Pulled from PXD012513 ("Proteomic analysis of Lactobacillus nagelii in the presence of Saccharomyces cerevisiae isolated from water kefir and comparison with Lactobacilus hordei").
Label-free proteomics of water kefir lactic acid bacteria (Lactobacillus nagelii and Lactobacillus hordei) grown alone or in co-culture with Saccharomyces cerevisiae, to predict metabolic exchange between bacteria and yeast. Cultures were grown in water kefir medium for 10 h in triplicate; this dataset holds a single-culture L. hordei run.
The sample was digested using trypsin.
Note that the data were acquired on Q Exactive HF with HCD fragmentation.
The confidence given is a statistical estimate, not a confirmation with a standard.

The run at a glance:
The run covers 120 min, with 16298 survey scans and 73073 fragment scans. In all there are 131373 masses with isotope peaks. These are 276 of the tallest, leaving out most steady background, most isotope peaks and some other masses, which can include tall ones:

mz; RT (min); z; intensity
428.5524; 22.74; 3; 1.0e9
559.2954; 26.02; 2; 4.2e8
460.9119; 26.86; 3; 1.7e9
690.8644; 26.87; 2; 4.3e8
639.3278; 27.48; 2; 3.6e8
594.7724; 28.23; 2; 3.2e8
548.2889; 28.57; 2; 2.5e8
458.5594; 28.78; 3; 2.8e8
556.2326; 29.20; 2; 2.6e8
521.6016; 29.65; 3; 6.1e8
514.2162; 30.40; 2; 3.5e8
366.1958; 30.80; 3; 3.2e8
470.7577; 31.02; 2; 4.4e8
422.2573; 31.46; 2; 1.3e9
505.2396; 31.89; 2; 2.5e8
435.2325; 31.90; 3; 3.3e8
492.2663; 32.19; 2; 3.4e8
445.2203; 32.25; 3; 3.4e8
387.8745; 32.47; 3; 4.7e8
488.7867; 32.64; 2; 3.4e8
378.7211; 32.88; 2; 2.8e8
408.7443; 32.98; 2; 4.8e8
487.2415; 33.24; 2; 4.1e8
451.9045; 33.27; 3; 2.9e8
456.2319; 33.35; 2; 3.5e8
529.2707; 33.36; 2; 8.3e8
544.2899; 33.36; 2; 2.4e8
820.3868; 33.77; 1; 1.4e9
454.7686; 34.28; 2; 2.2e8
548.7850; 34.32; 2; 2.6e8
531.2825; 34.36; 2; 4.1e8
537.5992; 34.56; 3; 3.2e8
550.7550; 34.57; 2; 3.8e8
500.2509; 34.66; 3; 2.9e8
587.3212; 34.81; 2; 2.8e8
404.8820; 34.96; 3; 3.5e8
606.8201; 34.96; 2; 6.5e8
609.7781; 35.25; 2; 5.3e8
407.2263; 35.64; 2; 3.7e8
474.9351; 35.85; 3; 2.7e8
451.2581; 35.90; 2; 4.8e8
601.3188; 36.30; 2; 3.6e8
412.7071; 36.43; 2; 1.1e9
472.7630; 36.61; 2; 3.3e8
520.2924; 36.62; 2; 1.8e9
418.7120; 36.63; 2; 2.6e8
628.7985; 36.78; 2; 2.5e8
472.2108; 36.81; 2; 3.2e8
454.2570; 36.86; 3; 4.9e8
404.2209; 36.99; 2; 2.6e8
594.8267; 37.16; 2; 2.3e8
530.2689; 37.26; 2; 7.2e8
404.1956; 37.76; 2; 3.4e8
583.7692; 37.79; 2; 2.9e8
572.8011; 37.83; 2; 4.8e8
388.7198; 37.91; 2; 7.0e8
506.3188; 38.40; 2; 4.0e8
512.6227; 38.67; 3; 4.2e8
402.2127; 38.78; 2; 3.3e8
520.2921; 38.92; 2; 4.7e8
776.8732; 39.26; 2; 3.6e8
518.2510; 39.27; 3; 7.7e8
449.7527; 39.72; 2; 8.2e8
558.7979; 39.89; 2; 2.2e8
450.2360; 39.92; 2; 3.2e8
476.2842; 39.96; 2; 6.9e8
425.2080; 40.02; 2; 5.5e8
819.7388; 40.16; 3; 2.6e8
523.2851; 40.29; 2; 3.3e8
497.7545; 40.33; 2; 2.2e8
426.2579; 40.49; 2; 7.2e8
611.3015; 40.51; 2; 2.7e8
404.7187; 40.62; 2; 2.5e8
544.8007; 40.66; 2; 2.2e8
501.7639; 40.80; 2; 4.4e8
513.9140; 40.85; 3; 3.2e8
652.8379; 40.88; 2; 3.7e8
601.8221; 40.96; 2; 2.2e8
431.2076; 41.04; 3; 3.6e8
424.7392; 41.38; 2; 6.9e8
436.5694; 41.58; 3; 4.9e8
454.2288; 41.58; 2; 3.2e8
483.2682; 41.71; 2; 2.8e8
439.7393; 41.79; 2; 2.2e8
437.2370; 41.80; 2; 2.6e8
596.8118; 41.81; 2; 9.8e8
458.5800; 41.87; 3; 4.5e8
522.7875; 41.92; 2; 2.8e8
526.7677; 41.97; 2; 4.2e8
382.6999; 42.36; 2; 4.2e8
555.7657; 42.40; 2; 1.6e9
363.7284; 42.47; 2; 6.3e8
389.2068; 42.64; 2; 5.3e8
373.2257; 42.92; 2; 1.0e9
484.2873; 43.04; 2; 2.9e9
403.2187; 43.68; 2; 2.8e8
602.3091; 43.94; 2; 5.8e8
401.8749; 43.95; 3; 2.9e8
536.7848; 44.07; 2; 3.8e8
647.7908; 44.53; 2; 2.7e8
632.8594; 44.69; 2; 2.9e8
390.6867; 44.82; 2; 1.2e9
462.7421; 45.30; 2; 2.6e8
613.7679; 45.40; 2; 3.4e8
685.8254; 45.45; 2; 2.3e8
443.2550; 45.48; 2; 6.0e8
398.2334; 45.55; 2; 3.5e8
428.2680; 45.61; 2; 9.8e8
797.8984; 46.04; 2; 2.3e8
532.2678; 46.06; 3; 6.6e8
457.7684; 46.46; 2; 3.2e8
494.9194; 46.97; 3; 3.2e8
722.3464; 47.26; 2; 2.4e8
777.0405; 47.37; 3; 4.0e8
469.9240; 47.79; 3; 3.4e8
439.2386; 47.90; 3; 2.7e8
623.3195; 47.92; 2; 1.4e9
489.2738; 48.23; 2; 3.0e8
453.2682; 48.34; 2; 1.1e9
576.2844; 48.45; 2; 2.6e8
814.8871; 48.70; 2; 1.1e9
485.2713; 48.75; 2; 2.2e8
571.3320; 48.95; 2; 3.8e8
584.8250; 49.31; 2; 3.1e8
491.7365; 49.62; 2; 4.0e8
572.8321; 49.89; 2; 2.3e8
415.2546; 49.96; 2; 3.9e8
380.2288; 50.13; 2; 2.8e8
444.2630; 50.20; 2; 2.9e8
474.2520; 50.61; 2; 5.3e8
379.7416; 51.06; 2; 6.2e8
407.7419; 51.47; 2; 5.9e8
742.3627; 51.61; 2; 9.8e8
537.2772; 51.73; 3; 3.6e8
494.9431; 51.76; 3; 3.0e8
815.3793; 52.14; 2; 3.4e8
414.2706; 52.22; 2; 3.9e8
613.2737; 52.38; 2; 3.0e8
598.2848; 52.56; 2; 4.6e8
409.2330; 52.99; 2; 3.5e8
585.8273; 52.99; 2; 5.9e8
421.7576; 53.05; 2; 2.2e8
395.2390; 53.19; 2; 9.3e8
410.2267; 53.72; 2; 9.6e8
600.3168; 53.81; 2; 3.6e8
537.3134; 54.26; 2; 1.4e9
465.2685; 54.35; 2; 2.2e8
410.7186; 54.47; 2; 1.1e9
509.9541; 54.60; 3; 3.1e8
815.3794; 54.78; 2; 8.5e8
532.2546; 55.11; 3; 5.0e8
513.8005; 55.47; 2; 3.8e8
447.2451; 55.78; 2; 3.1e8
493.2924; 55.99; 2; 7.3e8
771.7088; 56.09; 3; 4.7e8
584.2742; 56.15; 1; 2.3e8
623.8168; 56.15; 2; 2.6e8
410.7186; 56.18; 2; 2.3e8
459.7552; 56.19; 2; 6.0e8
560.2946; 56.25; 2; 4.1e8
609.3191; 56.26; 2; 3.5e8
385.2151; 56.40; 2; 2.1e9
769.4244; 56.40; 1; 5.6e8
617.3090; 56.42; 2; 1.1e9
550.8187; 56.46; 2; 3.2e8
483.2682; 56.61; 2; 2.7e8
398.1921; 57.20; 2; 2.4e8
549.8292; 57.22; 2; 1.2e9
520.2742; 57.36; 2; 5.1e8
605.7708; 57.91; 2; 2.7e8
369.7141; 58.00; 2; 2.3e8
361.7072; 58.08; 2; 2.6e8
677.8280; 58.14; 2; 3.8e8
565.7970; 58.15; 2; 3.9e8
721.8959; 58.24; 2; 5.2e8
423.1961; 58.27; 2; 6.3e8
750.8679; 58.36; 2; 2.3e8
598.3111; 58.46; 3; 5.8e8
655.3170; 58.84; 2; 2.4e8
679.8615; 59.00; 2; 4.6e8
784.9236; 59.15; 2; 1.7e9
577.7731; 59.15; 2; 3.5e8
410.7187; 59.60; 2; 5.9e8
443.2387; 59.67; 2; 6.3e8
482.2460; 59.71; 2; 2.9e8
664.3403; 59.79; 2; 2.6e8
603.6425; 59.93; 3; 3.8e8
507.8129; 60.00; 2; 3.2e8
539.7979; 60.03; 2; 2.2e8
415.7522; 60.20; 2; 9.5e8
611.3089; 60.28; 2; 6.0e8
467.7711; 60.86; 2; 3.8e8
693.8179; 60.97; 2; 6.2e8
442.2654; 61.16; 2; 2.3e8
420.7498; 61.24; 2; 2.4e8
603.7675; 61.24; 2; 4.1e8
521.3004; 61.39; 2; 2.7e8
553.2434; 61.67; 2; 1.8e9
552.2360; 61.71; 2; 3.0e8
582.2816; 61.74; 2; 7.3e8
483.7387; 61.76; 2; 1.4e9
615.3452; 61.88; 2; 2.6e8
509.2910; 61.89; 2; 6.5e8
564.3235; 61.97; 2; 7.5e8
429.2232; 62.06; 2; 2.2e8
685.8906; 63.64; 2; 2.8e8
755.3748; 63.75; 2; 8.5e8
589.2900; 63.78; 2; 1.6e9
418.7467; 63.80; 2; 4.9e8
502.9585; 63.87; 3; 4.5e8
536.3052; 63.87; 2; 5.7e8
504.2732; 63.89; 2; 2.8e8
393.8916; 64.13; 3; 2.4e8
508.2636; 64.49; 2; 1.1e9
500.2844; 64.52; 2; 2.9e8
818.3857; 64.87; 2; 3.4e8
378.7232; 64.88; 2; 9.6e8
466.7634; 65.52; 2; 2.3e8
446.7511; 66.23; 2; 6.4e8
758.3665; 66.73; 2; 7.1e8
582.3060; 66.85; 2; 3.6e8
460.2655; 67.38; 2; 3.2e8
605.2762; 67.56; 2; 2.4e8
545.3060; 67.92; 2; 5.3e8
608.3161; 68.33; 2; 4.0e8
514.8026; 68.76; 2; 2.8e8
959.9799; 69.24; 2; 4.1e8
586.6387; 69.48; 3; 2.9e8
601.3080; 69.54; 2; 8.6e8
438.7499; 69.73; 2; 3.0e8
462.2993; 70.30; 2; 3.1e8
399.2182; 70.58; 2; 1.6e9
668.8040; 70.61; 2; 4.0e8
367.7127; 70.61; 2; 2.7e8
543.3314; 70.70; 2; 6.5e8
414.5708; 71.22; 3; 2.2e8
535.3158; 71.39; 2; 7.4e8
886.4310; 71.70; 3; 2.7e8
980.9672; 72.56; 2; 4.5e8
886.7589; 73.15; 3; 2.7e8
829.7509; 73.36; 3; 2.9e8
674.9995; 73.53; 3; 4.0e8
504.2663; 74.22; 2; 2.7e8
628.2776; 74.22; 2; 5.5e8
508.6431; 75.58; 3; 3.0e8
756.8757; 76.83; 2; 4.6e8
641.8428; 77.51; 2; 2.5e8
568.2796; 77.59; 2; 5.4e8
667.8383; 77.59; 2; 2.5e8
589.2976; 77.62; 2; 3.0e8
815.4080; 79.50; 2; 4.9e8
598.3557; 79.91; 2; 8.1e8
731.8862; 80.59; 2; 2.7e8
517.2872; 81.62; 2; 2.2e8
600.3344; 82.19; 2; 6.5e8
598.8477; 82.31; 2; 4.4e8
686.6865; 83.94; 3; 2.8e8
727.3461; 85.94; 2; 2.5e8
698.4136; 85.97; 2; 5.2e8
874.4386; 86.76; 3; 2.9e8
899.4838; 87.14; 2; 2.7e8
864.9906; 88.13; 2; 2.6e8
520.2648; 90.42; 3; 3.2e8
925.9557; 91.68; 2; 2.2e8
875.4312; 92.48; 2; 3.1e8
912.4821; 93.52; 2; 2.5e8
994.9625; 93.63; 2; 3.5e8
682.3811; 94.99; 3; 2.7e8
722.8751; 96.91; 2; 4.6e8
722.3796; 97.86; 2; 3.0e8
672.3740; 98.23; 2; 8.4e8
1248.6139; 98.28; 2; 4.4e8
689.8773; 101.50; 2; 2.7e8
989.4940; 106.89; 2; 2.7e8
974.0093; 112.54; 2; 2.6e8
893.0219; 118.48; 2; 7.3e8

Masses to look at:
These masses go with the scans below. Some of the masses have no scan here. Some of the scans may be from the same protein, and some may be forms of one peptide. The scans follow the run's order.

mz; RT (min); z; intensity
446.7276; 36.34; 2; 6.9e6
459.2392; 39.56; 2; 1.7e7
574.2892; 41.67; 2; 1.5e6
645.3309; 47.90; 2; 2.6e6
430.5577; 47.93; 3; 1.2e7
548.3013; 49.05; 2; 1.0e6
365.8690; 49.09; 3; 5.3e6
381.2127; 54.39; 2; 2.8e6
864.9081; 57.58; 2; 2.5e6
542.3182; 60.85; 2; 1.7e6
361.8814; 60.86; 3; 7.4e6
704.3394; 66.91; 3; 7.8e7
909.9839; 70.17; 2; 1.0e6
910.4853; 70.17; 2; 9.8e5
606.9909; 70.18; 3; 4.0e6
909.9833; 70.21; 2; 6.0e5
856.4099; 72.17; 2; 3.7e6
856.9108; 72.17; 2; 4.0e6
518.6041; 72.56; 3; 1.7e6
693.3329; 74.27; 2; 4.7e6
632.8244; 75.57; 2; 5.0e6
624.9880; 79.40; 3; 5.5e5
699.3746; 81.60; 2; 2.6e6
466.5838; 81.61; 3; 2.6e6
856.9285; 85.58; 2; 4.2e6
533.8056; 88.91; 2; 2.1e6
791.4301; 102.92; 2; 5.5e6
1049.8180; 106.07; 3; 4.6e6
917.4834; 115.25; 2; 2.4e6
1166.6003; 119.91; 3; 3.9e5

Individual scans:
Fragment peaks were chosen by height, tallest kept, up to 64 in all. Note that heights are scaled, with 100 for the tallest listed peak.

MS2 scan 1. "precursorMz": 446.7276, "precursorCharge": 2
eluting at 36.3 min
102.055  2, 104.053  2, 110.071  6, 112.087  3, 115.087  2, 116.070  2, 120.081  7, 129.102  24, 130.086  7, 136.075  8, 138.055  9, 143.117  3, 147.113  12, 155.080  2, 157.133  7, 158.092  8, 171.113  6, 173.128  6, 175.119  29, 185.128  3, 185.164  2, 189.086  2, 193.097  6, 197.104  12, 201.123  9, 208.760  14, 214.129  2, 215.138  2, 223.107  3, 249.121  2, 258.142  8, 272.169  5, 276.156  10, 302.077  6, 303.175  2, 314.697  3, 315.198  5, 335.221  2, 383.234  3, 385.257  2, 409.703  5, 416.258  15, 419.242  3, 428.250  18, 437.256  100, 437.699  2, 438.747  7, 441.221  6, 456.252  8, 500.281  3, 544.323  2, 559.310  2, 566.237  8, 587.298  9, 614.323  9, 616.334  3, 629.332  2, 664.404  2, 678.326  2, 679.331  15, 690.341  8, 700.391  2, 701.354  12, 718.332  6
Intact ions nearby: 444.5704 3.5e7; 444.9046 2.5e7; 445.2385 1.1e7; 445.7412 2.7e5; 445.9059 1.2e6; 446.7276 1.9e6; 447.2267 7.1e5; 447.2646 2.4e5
Proposed sequence: GRLEMMR
Reliability: confident
Source protein: Energy-coupling factor transporter ATP-binding protein EcfA2 (BSQ49_01690, A0A3Q8CAL7, Liquorilactobacillus hordei)
What each peak is:
m/z 102.055: E immonium
m/z 104.053: M immonium
m/z 112.087: R-NH3 immonium
m/z 158.092: y1-NH3
m/z 175.119: y1
m/z 197.104: b2-NH3
m/z 214.129: b2
m/z 409.703: y6-NH3(2+)
m/z 456.252: b4
m/z 566.237: y4
m/z 587.298: b5
m/z 679.331: y5
m/z 690.341: a6
m/z 718.332: b6

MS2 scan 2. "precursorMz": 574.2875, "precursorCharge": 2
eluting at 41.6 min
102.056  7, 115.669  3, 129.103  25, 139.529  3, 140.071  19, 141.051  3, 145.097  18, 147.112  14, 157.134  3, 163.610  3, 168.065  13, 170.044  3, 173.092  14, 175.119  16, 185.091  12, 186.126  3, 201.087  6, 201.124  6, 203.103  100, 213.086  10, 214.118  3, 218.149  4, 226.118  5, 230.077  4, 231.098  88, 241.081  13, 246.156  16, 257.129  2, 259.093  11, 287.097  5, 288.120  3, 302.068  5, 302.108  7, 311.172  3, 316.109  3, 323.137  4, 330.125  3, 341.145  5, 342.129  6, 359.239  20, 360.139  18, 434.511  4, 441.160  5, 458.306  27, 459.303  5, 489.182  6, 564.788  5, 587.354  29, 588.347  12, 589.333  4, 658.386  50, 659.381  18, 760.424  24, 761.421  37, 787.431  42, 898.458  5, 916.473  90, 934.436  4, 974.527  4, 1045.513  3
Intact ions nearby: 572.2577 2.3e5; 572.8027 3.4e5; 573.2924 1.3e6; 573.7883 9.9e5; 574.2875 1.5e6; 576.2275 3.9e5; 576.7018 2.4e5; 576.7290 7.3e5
Proposed sequence: TEEEAEVIAR via the M+1 peak
Reliability: confident
Source protein: Energy-coupling factor transporter ATP-binding protein EcfA2 (BSQ49_01690, A0A3Q8CAL7, Liquorilactobacillus hordei)
What each peak is:
m/z 102.056: E immonium
m/z 173.092: internal EA-CO
m/z 175.119: y1
m/z 201.087: internal EA
m/z 203.103: a2
m/z 213.086: b2-H2O
m/z 231.098: b2
m/z 241.081: internal EE-H2O
m/z 246.156: y2
m/z 259.093: internal EE
m/z 342.129: b3-H2O
m/z 359.239: y3
m/z 360.139: b3
m/z 458.306: y4
m/z 489.182: b4
m/z 587.354: y5
m/z 658.386: y6
m/z 787.431: y7
m/z 898.458: y8-H2O
m/z 916.473: y8
m/z 1045.513: y9

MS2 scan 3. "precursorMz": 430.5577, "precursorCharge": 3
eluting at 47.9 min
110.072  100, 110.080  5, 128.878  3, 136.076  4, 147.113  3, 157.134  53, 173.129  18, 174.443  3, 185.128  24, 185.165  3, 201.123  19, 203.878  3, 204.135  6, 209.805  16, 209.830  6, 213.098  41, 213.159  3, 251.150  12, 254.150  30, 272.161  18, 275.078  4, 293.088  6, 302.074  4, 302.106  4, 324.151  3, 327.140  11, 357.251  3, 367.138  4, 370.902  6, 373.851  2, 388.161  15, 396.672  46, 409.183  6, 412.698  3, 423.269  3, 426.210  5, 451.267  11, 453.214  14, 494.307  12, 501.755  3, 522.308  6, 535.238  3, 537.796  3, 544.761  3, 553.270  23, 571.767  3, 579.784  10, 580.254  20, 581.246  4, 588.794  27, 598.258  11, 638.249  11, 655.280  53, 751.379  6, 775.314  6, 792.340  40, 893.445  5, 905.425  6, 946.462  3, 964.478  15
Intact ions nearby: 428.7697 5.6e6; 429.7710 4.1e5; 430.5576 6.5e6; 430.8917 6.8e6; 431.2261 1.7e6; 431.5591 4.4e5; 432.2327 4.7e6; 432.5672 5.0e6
Proposed sequence: IASLLHGGDVNHG
Reliability: confident
Source protein: Energy-coupling factor transporter ATP-binding protein EcfA2 (BSQ49_01690, A0A3Q8CAL7, Liquorilactobacillus hordei)
What each peak is:
m/z 110.072: H immonium
m/z 157.134: a2
m/z 173.129: internal SL-CO
m/z 185.128: b2
m/z 201.123: internal SL
m/z 213.098: y2
m/z 251.150: internal LH
m/z 254.150: b3-H2O
m/z 272.161: b3
m/z 327.140: y3
m/z 367.138: internal HGGD
m/z 388.161: y8-NH3(2+)
m/z 396.672: y8(2+)
m/z 409.183: y4-NH3
m/z 426.210: y4
m/z 451.267: internal SLLH
m/z 453.214: y9(2+)
m/z 544.761: y11-NH3(2+)
m/z 553.270: y11(2+)
m/z 579.784: y12-H2O(2+)
m/z 580.254: y6-H2O
m/z 588.794: y12(2+)
m/z 598.258: y6
m/z 638.249: y7-NH3
m/z 655.280: y7
m/z 775.314: y8-NH3
m/z 792.340: y8
m/z 905.425: y9

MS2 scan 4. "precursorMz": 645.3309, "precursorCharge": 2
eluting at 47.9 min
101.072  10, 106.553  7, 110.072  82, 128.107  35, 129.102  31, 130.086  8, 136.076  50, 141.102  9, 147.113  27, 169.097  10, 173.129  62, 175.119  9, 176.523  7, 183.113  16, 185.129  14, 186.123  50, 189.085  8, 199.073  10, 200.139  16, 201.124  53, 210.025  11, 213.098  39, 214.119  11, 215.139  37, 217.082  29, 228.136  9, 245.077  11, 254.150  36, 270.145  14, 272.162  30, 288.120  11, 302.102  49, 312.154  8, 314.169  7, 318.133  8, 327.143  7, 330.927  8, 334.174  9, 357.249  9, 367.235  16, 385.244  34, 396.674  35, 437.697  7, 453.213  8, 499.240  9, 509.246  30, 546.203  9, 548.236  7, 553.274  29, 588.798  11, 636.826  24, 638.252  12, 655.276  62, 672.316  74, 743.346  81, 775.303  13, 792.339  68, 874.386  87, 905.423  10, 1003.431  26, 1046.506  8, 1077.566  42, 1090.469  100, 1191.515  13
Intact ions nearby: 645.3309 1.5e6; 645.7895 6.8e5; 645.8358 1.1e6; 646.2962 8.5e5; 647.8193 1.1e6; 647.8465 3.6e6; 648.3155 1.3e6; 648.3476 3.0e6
The same neutral mass as scan 3, at another charge and at about the same time. The peaks in common include that scan's y3, y7, y8, y8(2+), y9, y9(2+), y11(2+) and y12(2+).
Proposed sequence: IASLLHGGDVNHG
Reliability: confident
Source protein: Energy-coupling factor transporter ATP-binding protein EcfA2 (BSQ49_01690, A0A3Q8CAL7, Liquorilactobacillus hordei)
What each peak is:
m/z 110.072: H immonium
m/z 185.129: b2
m/z 213.098: y2
m/z 254.150: b3-H2O
m/z 272.162: b3
m/z 327.143: y3
m/z 357.249: a4
m/z 367.235: b4-H2O
m/z 385.244: b4
m/z 396.674: y8(2+)
m/z 453.213: y9(2+)
m/z 553.274: y11(2+)
m/z 588.798: y12(2+)
m/z 636.826: p-NH3(2+)
m/z 638.252: y7-NH3
m/z 655.276: y7
m/z 775.303: y8-NH3
m/z 792.339: y8
m/z 905.423: y9
m/z 1077.566: b11

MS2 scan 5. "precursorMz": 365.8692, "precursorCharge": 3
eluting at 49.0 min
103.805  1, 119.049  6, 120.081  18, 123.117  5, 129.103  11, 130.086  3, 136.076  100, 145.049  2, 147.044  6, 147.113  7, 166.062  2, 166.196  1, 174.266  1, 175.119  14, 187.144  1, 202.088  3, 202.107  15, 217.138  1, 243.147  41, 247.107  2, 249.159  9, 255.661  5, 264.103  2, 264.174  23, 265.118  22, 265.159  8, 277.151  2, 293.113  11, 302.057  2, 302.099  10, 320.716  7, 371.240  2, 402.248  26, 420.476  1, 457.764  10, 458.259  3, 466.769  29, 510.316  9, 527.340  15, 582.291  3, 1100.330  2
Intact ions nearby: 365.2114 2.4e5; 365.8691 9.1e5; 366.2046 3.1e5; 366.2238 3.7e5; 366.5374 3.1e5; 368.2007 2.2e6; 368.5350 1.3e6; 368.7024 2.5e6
Proposed sequence: YEYLPVRR
Reliability: confident
Source protein: Aldo/keto reductase (BSQ49_00980, A0A3Q8CL37, Liquorilactobacillus hordei)
What each peak is:
m/z 136.076: Y immonium
m/z 175.119: y1
m/z 255.661: y4-NH3(2+)
m/z 264.174: y4(2+)
m/z 265.118: a2
m/z 293.113: b2
m/z 320.716: y5(2+)
m/z 402.248: y6(2+)
m/z 457.764: y7-H2O(2+)
m/z 458.259: y7-NH3(2+)
m/z 466.769: y7(2+)
m/z 510.316: y4-NH3
m/z 527.340: y4

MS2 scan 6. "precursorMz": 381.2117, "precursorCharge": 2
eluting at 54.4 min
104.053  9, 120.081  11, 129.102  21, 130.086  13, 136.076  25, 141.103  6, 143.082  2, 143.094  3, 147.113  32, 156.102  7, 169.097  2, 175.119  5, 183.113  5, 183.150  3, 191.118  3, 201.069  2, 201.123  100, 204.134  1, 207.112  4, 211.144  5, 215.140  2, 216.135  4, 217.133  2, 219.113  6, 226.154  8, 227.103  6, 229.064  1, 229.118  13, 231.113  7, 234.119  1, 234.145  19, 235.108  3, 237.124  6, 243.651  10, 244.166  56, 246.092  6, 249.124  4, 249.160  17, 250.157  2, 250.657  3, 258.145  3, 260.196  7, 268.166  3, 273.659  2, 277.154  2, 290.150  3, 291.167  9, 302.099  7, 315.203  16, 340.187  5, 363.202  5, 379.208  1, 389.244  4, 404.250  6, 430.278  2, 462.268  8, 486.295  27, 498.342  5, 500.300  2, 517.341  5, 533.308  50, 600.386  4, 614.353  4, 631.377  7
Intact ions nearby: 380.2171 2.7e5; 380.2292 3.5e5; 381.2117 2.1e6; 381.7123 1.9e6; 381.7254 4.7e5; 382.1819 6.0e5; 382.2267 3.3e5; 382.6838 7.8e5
Proposed sequence: DIAFAPK
Reliability: confident
Source protein: Energy-coupling factor transporter ATP-binding protein EcfA2 (BSQ49_01690, A0A3Q8CAL7, Liquorilactobacillus hordei)
What each peak is:
m/z 120.081: F immonium
m/z 129.102: y1-H2O
m/z 130.086: y1-NH3
m/z 141.103: internal AP-CO
m/z 147.113: y1
m/z 169.097: internal AP
m/z 191.118: internal AF-CO
m/z 201.123: a2
m/z 219.113: internal AF
m/z 226.154: y2-H2O
m/z 229.118: b2
m/z 244.166: y2
m/z 290.150: internal AFA
m/z 315.203: y3
m/z 462.268: y4
m/z 533.308: y5

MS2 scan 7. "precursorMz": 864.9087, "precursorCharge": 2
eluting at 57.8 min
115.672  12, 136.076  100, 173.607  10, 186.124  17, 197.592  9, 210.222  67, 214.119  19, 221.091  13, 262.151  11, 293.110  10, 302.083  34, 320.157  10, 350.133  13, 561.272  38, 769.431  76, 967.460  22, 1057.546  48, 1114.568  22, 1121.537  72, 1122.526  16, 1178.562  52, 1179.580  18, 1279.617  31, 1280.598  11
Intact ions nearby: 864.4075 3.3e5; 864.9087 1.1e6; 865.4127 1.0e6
Proposed sequence: VGYETGPGPYGQM(ox)LSR via the M+1 peak
Reliability: fairly confident
Source protein: Aldo/keto reductase (BSQ49_00980, A0A3Q8CL37, Liquorilactobacillus hordei)
What each peak is:
m/z 136.076: Y immonium
m/z 221.091: internal GY
m/z 262.151: y2
m/z 293.110: internal YE
m/z 320.157: b3
m/z 350.133: internal GYE
m/z 561.272: y10(2+)
m/z 967.460: y8
m/z 1057.546: y10-CH4SO
m/z 1114.568: y11-CH4SO
m/z 1121.537: y10
m/z 1178.562: y11
m/z 1279.617: y12

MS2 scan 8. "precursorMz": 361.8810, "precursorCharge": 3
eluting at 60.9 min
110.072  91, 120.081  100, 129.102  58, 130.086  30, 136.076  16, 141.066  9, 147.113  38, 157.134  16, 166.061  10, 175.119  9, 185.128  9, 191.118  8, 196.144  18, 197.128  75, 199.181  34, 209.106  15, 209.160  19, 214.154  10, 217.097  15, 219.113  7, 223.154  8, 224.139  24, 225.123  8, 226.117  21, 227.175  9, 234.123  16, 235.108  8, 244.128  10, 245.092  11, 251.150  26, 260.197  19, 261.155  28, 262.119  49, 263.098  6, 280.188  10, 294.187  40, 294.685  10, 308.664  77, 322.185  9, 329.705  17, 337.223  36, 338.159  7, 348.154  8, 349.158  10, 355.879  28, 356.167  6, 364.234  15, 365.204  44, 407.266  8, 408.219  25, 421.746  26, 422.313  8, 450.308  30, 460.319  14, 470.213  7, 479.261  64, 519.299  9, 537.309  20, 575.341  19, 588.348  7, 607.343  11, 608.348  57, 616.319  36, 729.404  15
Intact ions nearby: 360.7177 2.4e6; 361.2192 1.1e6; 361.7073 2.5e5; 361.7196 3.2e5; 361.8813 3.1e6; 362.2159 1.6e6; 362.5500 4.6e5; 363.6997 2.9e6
Proposed sequence: QLILHAFNK
Reliability: confident
Source protein: Aldo/keto reductase (BSQ49_00980, A0A3Q8CL37, Liquorilactobacillus hordei)
What each peak is:
m/z 110.072: H immonium
m/z 120.081: F immonium
m/z 129.102: y1-H2O
m/z 130.086: y1-NH3
m/z 147.113: y1
m/z 191.118: internal AF-CO
m/z 199.181: internal LI-CO
m/z 214.154: a2
m/z 219.113: internal AF
m/z 223.154: internal LH-CO
m/z 224.139: b2-H2O
m/z 225.123: b2-NH3
m/z 227.175: internal LI
m/z 234.123: internal FN-CO
m/z 244.128: y2-NH3
m/z 251.150: internal LH
m/z 261.155: y2
m/z 262.119: internal FN
m/z 294.187: b5-H2O(2+)
m/z 308.664: y5(2+)
m/z 322.185: internal LHA
m/z 329.705: b6-H2O(2+)
m/z 337.223: b3-H2O
m/z 355.879: p-H2O(3+)
m/z 364.234: internal ILH
m/z 365.204: y6(2+)
m/z 408.219: y3
m/z 421.746: y7(2+)
m/z 450.308: b4-H2O
m/z 470.213: internal HAFN
m/z 479.261: y4
m/z 588.348: b5-NH3
m/z 616.319: y5
m/z 729.404: y6

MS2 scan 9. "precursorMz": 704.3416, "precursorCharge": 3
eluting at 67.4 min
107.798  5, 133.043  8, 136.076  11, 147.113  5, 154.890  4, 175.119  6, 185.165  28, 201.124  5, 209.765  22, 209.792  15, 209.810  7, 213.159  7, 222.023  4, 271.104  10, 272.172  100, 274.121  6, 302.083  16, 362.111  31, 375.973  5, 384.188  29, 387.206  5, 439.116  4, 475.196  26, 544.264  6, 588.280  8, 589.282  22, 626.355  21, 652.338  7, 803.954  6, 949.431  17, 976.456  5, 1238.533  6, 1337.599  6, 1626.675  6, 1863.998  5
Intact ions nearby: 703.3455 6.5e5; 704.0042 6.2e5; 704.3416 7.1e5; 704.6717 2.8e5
Proposed sequence: unidentified

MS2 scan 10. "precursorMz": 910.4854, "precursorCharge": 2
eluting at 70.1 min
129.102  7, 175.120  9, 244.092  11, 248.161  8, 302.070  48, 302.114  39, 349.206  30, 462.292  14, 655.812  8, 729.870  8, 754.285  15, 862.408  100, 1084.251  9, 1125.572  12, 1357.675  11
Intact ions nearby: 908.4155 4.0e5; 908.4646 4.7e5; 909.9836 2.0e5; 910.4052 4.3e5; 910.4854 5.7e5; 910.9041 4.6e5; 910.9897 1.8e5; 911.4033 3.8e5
Proposed sequence: NELQPYRDELVITTK via the M+1 peak
Reliability: fairly confident
Source protein: Aldo/keto reductase (BSQ49_00980, A0A3Q8CL37, Liquorilactobacillus hordei)
What each peak is:
m/z 129.102: y1-H2O
m/z 244.092: b2
m/z 248.161: y2
m/z 349.206: y3
m/z 462.292: y4
m/z 1357.675: b11

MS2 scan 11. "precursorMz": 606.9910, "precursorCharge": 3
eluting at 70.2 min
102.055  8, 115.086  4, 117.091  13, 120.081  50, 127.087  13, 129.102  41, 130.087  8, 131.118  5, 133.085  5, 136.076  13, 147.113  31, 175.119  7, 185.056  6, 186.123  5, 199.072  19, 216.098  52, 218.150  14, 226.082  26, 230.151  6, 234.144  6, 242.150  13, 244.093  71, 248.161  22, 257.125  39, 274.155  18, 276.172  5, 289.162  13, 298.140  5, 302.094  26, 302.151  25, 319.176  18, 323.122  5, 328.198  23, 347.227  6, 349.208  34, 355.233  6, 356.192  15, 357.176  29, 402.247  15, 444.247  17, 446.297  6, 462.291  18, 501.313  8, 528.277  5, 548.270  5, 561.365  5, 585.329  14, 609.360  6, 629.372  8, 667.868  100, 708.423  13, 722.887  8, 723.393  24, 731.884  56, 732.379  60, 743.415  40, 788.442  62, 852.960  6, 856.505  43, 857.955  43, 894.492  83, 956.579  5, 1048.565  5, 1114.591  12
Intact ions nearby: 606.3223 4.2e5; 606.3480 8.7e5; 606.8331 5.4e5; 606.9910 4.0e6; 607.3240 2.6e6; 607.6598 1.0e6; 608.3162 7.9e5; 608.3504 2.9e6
Proposed sequence: NELQPYRDELVITTK
Reliability: confident
Source protein: Aldo/keto reductase (BSQ49_00980, A0A3Q8CL37, Liquorilactobacillus hordei)
What each peak is:
m/z 102.055: E immonium
m/z 129.102: y1-H2O
m/z 130.087: y1-NH3
m/z 136.076: Y immonium
m/z 147.113: y1
m/z 216.098: a2
m/z 226.082: b2-H2O
m/z 230.151: y2-H2O
m/z 244.093: b2
m/z 248.161: y2
m/z 349.208: y3
m/z 357.176: b3
m/z 402.247: y7(2+)
m/z 462.291: y4
m/z 561.365: y5
m/z 667.868: y11(2+)
m/z 722.887: y12-H2O(2+)
m/z 723.393: y12-NH3(2+)
m/z 788.442: y13(2+)
m/z 852.960: y14(2+)

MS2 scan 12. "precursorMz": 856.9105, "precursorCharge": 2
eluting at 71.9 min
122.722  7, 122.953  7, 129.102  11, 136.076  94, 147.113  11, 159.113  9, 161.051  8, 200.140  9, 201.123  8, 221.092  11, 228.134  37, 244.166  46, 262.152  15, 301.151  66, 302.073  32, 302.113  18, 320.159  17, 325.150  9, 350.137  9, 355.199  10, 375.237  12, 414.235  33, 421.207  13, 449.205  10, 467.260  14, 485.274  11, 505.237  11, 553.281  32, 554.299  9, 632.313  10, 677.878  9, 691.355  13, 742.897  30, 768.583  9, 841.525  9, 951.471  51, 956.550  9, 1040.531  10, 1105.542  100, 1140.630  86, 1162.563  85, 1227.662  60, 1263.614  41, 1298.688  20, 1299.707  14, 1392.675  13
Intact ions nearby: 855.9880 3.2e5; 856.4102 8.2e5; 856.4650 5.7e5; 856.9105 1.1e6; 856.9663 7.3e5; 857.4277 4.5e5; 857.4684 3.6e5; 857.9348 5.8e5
Proposed sequence: VGYETGPGPYGQMLSR via the M+1 peak
Reliability: confident
Source protein: Aldo/keto reductase (BSQ49_00980, A0A3Q8CL37, Liquorilactobacillus hordei)
What each peak is:
m/z 129.102: a2
m/z 136.076: Y immonium
m/z 201.123: internal LS
m/z 221.092: internal GY
m/z 262.152: y2
m/z 320.159: b3
m/z 350.137: internal GYE
m/z 375.237: y3
m/z 421.207: a4
m/z 449.205: b4
m/z 553.281: y10(2+)
m/z 632.313: y12(2+)
m/z 691.355: y6
m/z 951.471: y8
m/z 1105.542: y10
m/z 1162.563: y11
m/z 1263.614: y12
m/z 1392.675: y13

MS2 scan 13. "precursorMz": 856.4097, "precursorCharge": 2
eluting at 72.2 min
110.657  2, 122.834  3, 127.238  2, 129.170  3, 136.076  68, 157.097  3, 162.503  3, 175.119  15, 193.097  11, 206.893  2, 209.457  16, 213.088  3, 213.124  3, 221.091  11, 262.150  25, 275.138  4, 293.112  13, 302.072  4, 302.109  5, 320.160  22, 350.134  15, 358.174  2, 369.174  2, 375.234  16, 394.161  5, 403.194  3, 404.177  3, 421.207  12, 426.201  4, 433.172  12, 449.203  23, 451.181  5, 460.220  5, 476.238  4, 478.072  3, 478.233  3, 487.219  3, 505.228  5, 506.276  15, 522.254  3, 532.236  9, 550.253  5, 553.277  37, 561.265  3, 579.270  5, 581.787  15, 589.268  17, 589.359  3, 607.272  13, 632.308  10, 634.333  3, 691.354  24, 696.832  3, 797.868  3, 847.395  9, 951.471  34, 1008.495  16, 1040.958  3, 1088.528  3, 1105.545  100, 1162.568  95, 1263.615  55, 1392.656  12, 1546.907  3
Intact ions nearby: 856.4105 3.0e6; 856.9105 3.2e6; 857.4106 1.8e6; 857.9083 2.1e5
Proposed sequence: VGYETGPGPYGQMLSR
Reliability: confident
Source protein: Aldo/keto reductase (BSQ49_00980, A0A3Q8CL37, Liquorilactobacillus hordei)
What each peak is:
m/z 136.076: Y immonium
m/z 157.097: b2
m/z 175.119: y1
m/z 193.097: internal GY-CO
m/z 221.091: internal GY
m/z 262.150: y2
m/z 293.112: internal YE
m/z 320.160: b3
m/z 350.134: internal GYE
m/z 375.234: y3
m/z 394.161: internal YET
m/z 421.207: a4
m/z 449.203: b4
m/z 451.181: internal GYET
m/z 460.220: internal QMLS
m/z 476.238: y8(2+)
m/z 506.276: y4
m/z 522.254: a5
m/z 532.236: b5-H2O
m/z 550.253: b5
m/z 553.277: y10(2+)
m/z 581.787: y11(2+)
m/z 607.272: b6
m/z 632.308: y12(2+)
m/z 634.333: y5
m/z 691.354: y6
m/z 696.832: y13(2+)
m/z 797.868: y15-H2O(2+)
m/z 951.471: y8
m/z 1008.495: y9
m/z 1088.528: y10-NH3
m/z 1105.545: y10
m/z 1162.568: y11
m/z 1263.615: y12
m/z 1392.656: y13

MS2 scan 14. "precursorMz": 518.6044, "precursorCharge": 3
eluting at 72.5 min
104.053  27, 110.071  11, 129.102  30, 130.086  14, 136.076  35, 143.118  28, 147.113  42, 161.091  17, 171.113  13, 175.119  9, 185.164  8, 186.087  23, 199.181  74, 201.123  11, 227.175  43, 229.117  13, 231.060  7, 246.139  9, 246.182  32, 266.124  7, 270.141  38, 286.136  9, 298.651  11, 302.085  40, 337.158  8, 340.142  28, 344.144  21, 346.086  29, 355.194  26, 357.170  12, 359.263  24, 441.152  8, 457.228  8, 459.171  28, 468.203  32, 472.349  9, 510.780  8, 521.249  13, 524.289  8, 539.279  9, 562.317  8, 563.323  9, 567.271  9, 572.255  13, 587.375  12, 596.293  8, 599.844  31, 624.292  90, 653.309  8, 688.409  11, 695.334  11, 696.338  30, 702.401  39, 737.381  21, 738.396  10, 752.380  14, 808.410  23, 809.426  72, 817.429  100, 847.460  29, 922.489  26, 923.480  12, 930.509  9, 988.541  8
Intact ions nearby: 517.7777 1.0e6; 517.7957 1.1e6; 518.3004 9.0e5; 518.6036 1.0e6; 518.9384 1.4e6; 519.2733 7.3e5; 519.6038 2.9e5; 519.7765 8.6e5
Proposed sequence: MAHQVGLDDDLLVK
Reliability: confident
Source protein: Energy-coupling factor transporter ATP-binding protein EcfA2 (BSQ49_01690, A0A3Q8CAL7, Liquorilactobacillus hordei)
What each peak is:
m/z 104.053: M immonium
m/z 110.071: H immonium
m/z 129.102: y1-H2O
m/z 130.086: y1-NH3
m/z 147.113: y1
m/z 246.182: y2
m/z 340.142: b3
m/z 344.144: internal LDD
m/z 346.086: internal DDD
m/z 359.263: y3
m/z 457.228: internal DDLL
m/z 459.171: internal LDDD
m/z 468.203: b4
m/z 472.349: y4
m/z 539.279: a5
m/z 567.271: b5
m/z 587.375: y5
m/z 596.293: a6
m/z 624.292: b6
m/z 702.401: y6
m/z 737.381: b7
m/z 817.429: y7
m/z 930.509: y8

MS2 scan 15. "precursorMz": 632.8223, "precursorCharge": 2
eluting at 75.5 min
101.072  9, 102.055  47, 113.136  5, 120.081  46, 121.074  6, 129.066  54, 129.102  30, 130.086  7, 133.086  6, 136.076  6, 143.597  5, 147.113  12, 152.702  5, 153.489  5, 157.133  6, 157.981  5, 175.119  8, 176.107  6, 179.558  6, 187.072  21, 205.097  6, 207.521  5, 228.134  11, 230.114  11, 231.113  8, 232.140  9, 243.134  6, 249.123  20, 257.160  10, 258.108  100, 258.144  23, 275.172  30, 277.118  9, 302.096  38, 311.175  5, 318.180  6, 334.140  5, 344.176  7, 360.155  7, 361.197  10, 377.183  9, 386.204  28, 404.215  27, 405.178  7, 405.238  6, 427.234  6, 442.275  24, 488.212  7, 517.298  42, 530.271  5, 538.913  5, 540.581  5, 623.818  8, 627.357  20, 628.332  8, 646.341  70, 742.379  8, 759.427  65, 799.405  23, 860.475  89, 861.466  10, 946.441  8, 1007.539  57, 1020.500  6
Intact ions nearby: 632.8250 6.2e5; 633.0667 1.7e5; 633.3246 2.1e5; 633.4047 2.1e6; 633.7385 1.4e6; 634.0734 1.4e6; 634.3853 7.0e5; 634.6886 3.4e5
Proposed sequence: AGEFTLELEQK
Reliability: confident
Source protein: Energy-coupling factor transporter ATP-binding protein EcfA2 (BSQ49_01690, A0A3Q8CAL7, Liquorilactobacillus hordei)
What each peak is:
m/z 101.072: a2
m/z 102.055: E immonium
m/z 120.081: F immonium
m/z 129.066: b2
m/z 129.102: y1-H2O
m/z 130.086: y1-NH3
m/z 147.113: y1
m/z 187.072: internal GE
m/z 230.114: a3
m/z 231.113: internal FT-H2O
m/z 243.134: internal LE
m/z 249.123: internal FT
m/z 257.160: y2-H2O
m/z 258.108: b3
m/z 258.144: y2-NH3
m/z 275.172: y2
m/z 277.118: internal EF
m/z 334.140: internal GEF
m/z 377.183: a4
m/z 386.204: y3-H2O
m/z 404.215: y3
m/z 405.178: b4
m/z 488.212: b5-H2O
m/z 517.298: y4
m/z 623.818: p-H2O(2+)
m/z 628.332: y5-H2O
m/z 646.341: y5
m/z 759.427: y6
m/z 860.475: y7
m/z 1007.539: y8

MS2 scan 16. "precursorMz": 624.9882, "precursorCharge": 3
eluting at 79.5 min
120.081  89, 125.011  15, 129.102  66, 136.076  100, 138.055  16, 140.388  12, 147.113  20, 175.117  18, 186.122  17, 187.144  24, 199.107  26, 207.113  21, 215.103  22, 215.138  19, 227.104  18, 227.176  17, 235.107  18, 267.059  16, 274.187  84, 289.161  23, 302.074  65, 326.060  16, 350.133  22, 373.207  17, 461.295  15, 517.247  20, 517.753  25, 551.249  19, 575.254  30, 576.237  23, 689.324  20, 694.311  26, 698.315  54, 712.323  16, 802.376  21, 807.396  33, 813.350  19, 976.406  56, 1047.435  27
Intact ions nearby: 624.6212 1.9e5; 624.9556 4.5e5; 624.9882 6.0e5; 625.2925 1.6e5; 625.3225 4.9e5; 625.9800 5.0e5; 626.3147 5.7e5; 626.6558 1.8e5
Proposed sequence: no confident match

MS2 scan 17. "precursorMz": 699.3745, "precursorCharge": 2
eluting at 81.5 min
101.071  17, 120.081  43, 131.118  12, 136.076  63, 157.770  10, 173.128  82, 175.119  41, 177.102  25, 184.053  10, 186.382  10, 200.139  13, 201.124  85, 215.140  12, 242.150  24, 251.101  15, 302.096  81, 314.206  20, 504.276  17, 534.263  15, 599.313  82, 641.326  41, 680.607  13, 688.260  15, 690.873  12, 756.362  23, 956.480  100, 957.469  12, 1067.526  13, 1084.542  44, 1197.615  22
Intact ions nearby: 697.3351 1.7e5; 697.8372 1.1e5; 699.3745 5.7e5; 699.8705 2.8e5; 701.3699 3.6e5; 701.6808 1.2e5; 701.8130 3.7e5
Proposed sequence: SILQSIDHSLER
Reliability: confident
Source protein: Aldo/keto reductase (BSQ49_00980, A0A3Q8CL37, Liquorilactobacillus hordei)
What each peak is:
m/z 101.071: Q immonium
m/z 173.128: a2
m/z 175.119: y1
m/z 201.124: b2
m/z 242.150: internal LQ
m/z 314.206: b3
m/z 504.276: y4
m/z 534.263: y9-NH3(2+)
m/z 599.313: y10(2+)
m/z 641.326: y5
m/z 756.362: y6
m/z 956.480: y8
m/z 1067.526: y9-NH3
m/z 1084.542: y9
m/z 1197.615: y10

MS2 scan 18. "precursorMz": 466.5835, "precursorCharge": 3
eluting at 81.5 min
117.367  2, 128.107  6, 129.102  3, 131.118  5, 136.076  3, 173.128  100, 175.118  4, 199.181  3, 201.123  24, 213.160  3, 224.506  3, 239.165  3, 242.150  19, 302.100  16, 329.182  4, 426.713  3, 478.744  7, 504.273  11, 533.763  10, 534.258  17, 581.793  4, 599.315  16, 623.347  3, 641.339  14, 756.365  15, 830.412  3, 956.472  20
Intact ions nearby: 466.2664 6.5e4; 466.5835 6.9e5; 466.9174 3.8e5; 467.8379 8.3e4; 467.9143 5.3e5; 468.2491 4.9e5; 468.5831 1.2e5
The same neutral mass as scan 17, at another charge and at about the same time. The peaks in common include that scan's b2, y1, y4, y5, y6, y8 and y10(2+).
Proposed sequence: SILQSIDHSLER
Reliability: confident
Source protein: Aldo/keto reductase (BSQ49_00980, A0A3Q8CL37, Liquorilactobacillus hordei)
What each peak is:
m/z 173.128: a2
m/z 175.118: y1
m/z 201.123: b2
m/z 242.150: internal LQ
m/z 329.182: internal LQS
m/z 426.713: y7-NH3(2+)
m/z 478.744: y8(2+)
m/z 504.273: y4
m/z 533.763: y9-H2O(2+)
m/z 534.258: y9-NH3(2+)
m/z 599.315: y10(2+)
m/z 641.339: y5
m/z 756.365: y6
m/z 956.472: y8

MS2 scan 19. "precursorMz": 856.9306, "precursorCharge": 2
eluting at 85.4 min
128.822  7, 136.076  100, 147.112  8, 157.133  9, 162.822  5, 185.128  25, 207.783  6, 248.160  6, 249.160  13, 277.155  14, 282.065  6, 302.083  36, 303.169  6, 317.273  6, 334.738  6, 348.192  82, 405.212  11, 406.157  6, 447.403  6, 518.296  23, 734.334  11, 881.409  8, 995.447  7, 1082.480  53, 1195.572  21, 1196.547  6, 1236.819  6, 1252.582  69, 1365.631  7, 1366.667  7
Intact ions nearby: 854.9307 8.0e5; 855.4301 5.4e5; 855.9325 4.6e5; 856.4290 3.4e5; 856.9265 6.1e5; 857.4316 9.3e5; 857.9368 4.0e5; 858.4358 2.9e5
Proposed sequence: ALYIGISNFDNEQTK
Reliability: confident
Source protein: Aldo/keto reductase (BSQ49_00980, A0A3Q8CL37, Liquorilactobacillus hordei)
What each peak is:
m/z 136.076: Y immonium
m/z 147.112: y1
m/z 157.133: a2
m/z 185.128: b2
m/z 248.160: y2
m/z 249.160: internal LY-CO
m/z 277.155: internal LY
m/z 348.192: b3
m/z 518.296: b5
m/z 734.334: y6
m/z 881.409: y7
m/z 995.447: y8
m/z 1082.480: y9
m/z 1195.572: y10
m/z 1252.582: y11

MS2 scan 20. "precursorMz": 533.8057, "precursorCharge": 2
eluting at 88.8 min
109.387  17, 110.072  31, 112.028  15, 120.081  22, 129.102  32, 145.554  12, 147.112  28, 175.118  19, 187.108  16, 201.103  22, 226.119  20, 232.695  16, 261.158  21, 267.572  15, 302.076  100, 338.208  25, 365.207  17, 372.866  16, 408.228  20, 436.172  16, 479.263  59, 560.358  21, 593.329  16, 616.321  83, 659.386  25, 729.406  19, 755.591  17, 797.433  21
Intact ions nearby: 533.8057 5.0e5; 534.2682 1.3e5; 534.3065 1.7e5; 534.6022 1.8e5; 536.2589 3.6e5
Compared with scan 8, this peptide measures about 17.02 Da lighter. The peaks in common include that scan's y1, y2, y3, y4, y5, y6 and y6(2+).
Proposed sequence: (pyro)-QLILHAFNK
Reliability: confident
Source protein: Aldo/keto reductase (BSQ49_00980, A0A3Q8CL37, Liquorilactobacillus hordei)
What each peak is:
m/z 110.072: H immonium
m/z 120.081: F immonium
m/z 129.102: y1-H2O
m/z 147.112: y1
m/z 261.158: y2
m/z 338.208: b3
m/z 365.207: y6(2+)
m/z 408.228: y3
m/z 479.263: y4
m/z 616.321: y5
m/z 659.386: b6
m/z 729.406: y6

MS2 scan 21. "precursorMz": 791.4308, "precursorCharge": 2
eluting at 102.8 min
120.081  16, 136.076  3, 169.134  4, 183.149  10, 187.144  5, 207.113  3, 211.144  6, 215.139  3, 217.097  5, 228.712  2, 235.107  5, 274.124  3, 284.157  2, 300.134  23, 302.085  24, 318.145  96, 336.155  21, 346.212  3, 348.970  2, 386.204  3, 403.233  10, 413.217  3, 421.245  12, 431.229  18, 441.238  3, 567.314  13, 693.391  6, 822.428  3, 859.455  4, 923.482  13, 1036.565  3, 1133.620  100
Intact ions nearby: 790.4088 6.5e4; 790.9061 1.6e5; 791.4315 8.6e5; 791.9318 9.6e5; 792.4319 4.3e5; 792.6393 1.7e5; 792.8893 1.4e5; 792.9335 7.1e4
Proposed sequence: FSTLPLTEFSLAQK
Reliability: confident
Source protein: Energy-coupling factor transporter ATP-binding protein EcfA2 (BSQ49_01690, A0A3Q8CAL7, Liquorilactobacillus hordei)
What each peak is:
m/z 120.081: F immonium
m/z 183.149: internal LP-CO
m/z 187.144: internal TL-CO
m/z 207.113: a2
m/z 211.144: internal LP
m/z 215.139: internal TL
m/z 217.097: b2-H2O
m/z 235.107: b2
m/z 318.145: b3-H2O
m/z 336.155: b3
m/z 346.212: y3
m/z 431.229: b4-H2O
m/z 567.314: y10(2+)
m/z 693.391: y6
m/z 822.428: y7
m/z 923.482: y8
m/z 1036.565: y9
m/z 1133.620: y10

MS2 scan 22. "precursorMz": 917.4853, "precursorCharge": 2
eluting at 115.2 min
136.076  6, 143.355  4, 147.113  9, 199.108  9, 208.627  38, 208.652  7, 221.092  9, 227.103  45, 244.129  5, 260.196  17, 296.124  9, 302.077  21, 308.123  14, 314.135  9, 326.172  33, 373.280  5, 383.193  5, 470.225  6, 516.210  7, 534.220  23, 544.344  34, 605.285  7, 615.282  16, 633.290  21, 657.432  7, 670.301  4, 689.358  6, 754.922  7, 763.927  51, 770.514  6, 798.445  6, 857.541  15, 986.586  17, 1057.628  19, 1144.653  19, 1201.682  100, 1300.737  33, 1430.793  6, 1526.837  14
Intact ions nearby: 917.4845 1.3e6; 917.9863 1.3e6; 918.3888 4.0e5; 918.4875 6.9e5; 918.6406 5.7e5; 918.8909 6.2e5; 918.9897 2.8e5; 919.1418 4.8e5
Proposed sequence: YGSPEVGSAESLLGNILK
Reliability: confident
Source protein: Aldo/keto reductase (BSQ49_00980, A0A3Q8CL37, Liquorilactobacillus hordei)
What each peak is:
m/z 136.076: Y immonium
m/z 147.113: y1
m/z 199.108: internal PE-CO
m/z 221.092: b2
m/z 227.103: internal PE
m/z 244.129: internal VGS
m/z 260.196: y2
m/z 296.124: internal SPE-H2O
m/z 308.123: b3
m/z 314.135: internal SPE
m/z 326.172: internal PEV
m/z 373.280: y3
m/z 383.193: internal PEVG
m/z 470.225: internal PEVGS
m/z 516.210: b5-H2O
m/z 534.220: b5
m/z 544.344: y5
m/z 615.282: b6-H2O
m/z 633.290: b6
m/z 657.432: y6
m/z 754.922: y15-H2O(2+)
m/z 763.927: y15(2+)
m/z 770.514: y7
m/z 798.445: y16-H2O(2+)
m/z 857.541: y8
m/z 986.586: y9
m/z 1057.628: y10
m/z 1144.653: y11
m/z 1201.682: y12
m/z 1300.737: y13
m/z 1526.837: y15

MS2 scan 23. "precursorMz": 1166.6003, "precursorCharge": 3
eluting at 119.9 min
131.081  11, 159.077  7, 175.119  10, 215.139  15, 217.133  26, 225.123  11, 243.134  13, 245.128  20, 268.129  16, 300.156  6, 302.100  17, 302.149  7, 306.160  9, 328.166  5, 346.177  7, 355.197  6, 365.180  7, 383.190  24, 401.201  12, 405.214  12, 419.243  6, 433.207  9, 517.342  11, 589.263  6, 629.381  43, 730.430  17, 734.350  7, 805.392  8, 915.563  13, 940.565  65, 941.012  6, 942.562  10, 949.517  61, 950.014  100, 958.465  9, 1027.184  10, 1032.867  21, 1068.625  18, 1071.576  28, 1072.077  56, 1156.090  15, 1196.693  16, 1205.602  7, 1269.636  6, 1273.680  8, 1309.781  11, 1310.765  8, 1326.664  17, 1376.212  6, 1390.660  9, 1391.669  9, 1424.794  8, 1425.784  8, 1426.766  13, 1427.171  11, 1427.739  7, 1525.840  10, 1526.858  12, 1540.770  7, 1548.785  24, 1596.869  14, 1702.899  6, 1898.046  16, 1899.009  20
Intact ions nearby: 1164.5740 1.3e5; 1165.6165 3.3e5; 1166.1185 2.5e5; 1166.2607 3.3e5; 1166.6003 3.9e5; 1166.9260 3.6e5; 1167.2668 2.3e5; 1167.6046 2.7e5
Proposed sequence: ELGTPFTVNQVSYNMLNTTIENDGLLDTLRK via the M+1 peak
Reliability: fairly confident
Source protein: Aldo/keto reductase (BSQ49_00980, A0A3Q8CL37, Liquorilactobacillus hordei)
What each peak is:
m/z 215.139: a2
m/z 225.123: b2-H2O
m/z 243.134: b2
m/z 300.156: b3
m/z 383.190: b4-H2O
m/z 401.201: b4
m/z 517.342: y4
m/z 915.563: y8
m/z 1156.090: y20(2+)
m/z 1205.602: y21(2+)
m/z 1269.636: y22(2+)
m/z 1273.680: y11
m/z 1326.664: y23(2+)
m/z 1376.212: y24(2+)
m/z 1548.785: y27(2+)
m/z 1702.899: y15

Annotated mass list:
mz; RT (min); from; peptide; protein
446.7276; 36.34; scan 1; GRLEMMR; Energy-coupling factor transporter ATP-binding protein EcfA2 (A0A3Q8CAL7)
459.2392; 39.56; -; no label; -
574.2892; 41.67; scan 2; TEEEAEVIAR via the M+1 peak; Energy-coupling factor transporter ATP-binding protein EcfA2 (A0A3Q8CAL7)
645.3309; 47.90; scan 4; IASLLHGGDVNHG; Energy-coupling factor transporter ATP-binding protein EcfA2 (A0A3Q8CAL7)
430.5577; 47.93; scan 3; IASLLHGGDVNHG; Energy-coupling factor transporter ATP-binding protein EcfA2 (A0A3Q8CAL7)
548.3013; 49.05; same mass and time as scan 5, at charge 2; YEYLPVRR; Aldo/keto reductase (A0A3Q8CL37)
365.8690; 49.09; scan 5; YEYLPVRR; Aldo/keto reductase (A0A3Q8CL37)
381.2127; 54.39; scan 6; DIAFAPK; Energy-coupling factor transporter ATP-binding protein EcfA2 (A0A3Q8CAL7)
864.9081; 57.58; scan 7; VGYETGPGPYGQM(ox)LSR via the M+1 peak; Aldo/keto reductase (A0A3Q8CL37)
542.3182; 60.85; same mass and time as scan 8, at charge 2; QLILHAFNK; Aldo/keto reductase (A0A3Q8CL37)
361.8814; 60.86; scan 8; QLILHAFNK; Aldo/keto reductase (A0A3Q8CL37)
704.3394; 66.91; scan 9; no label; -
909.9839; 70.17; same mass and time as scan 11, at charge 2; NELQPYRDELVITTK; Aldo/keto reductase (A0A3Q8CL37)
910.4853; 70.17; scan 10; NELQPYRDELVITTK via the M+1 peak; Aldo/keto reductase (A0A3Q8CL37)
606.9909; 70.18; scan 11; NELQPYRDELVITTK; Aldo/keto reductase (A0A3Q8CL37)
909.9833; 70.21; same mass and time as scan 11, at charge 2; NELQPYRDELVITTK; Aldo/keto reductase (A0A3Q8CL37)
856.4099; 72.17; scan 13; VGYETGPGPYGQMLSR; Aldo/keto reductase (A0A3Q8CL37)
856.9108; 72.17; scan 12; VGYETGPGPYGQMLSR via the M+1 peak; Aldo/keto reductase (A0A3Q8CL37)
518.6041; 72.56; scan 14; MAHQVGLDDDLLVK; Energy-coupling factor transporter ATP-binding protein EcfA2 (A0A3Q8CAL7)
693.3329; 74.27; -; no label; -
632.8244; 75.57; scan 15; AGEFTLELEQK; Energy-coupling factor transporter ATP-binding protein EcfA2 (A0A3Q8CAL7)
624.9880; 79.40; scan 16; no label; -
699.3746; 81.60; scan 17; SILQSIDHSLER; Aldo/keto reductase (A0A3Q8CL37)
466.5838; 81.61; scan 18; SILQSIDHSLER; Aldo/keto reductase (A0A3Q8CL37)
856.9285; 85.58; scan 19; ALYIGISNFDNEQTK; Aldo/keto reductase (A0A3Q8CL37)
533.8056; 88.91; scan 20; (pyro)-QLILHAFNK; Aldo/keto reductase (A0A3Q8CL37)
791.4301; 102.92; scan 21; FSTLPLTEFSLAQK; Energy-coupling factor transporter ATP-binding protein EcfA2 (A0A3Q8CAL7)
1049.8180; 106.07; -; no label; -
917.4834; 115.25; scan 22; YGSPEVGSAESLLGNILK; Aldo/keto reductase (A0A3Q8CL37)
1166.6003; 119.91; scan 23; ELGTPFTVNQVSYNMLNTTIENDGLLDTLRK via the M+1 peak; Aldo/keto reductase (A0A3Q8CL37)

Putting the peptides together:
- Scans 1, 2, 3, 4, 6, 14, 15 and 21: 7 peptides of Energy-coupling factor transporter ATP-binding protein EcfA2 (BSQ49_01690, A0A3Q8CAL7, Liquorilactobacillus hordei). These scans cover residues 106-112, 117-126, 128-141, 180-186, 250-260 and 265-291 of its 291 residues.
- Scans 5, 7, 8, 10, 11, 12, 13, 17, 18, 19, 20, 22 and 23: 8 peptides of Aldo/keto reductase (BSQ49_00980, A0A3Q8CL37, Liquorilactobacillus hordei). These scans cover residues 9-16, 46-54, 65-113, 115-126, 162-176 and 184-214 of its 330 residues.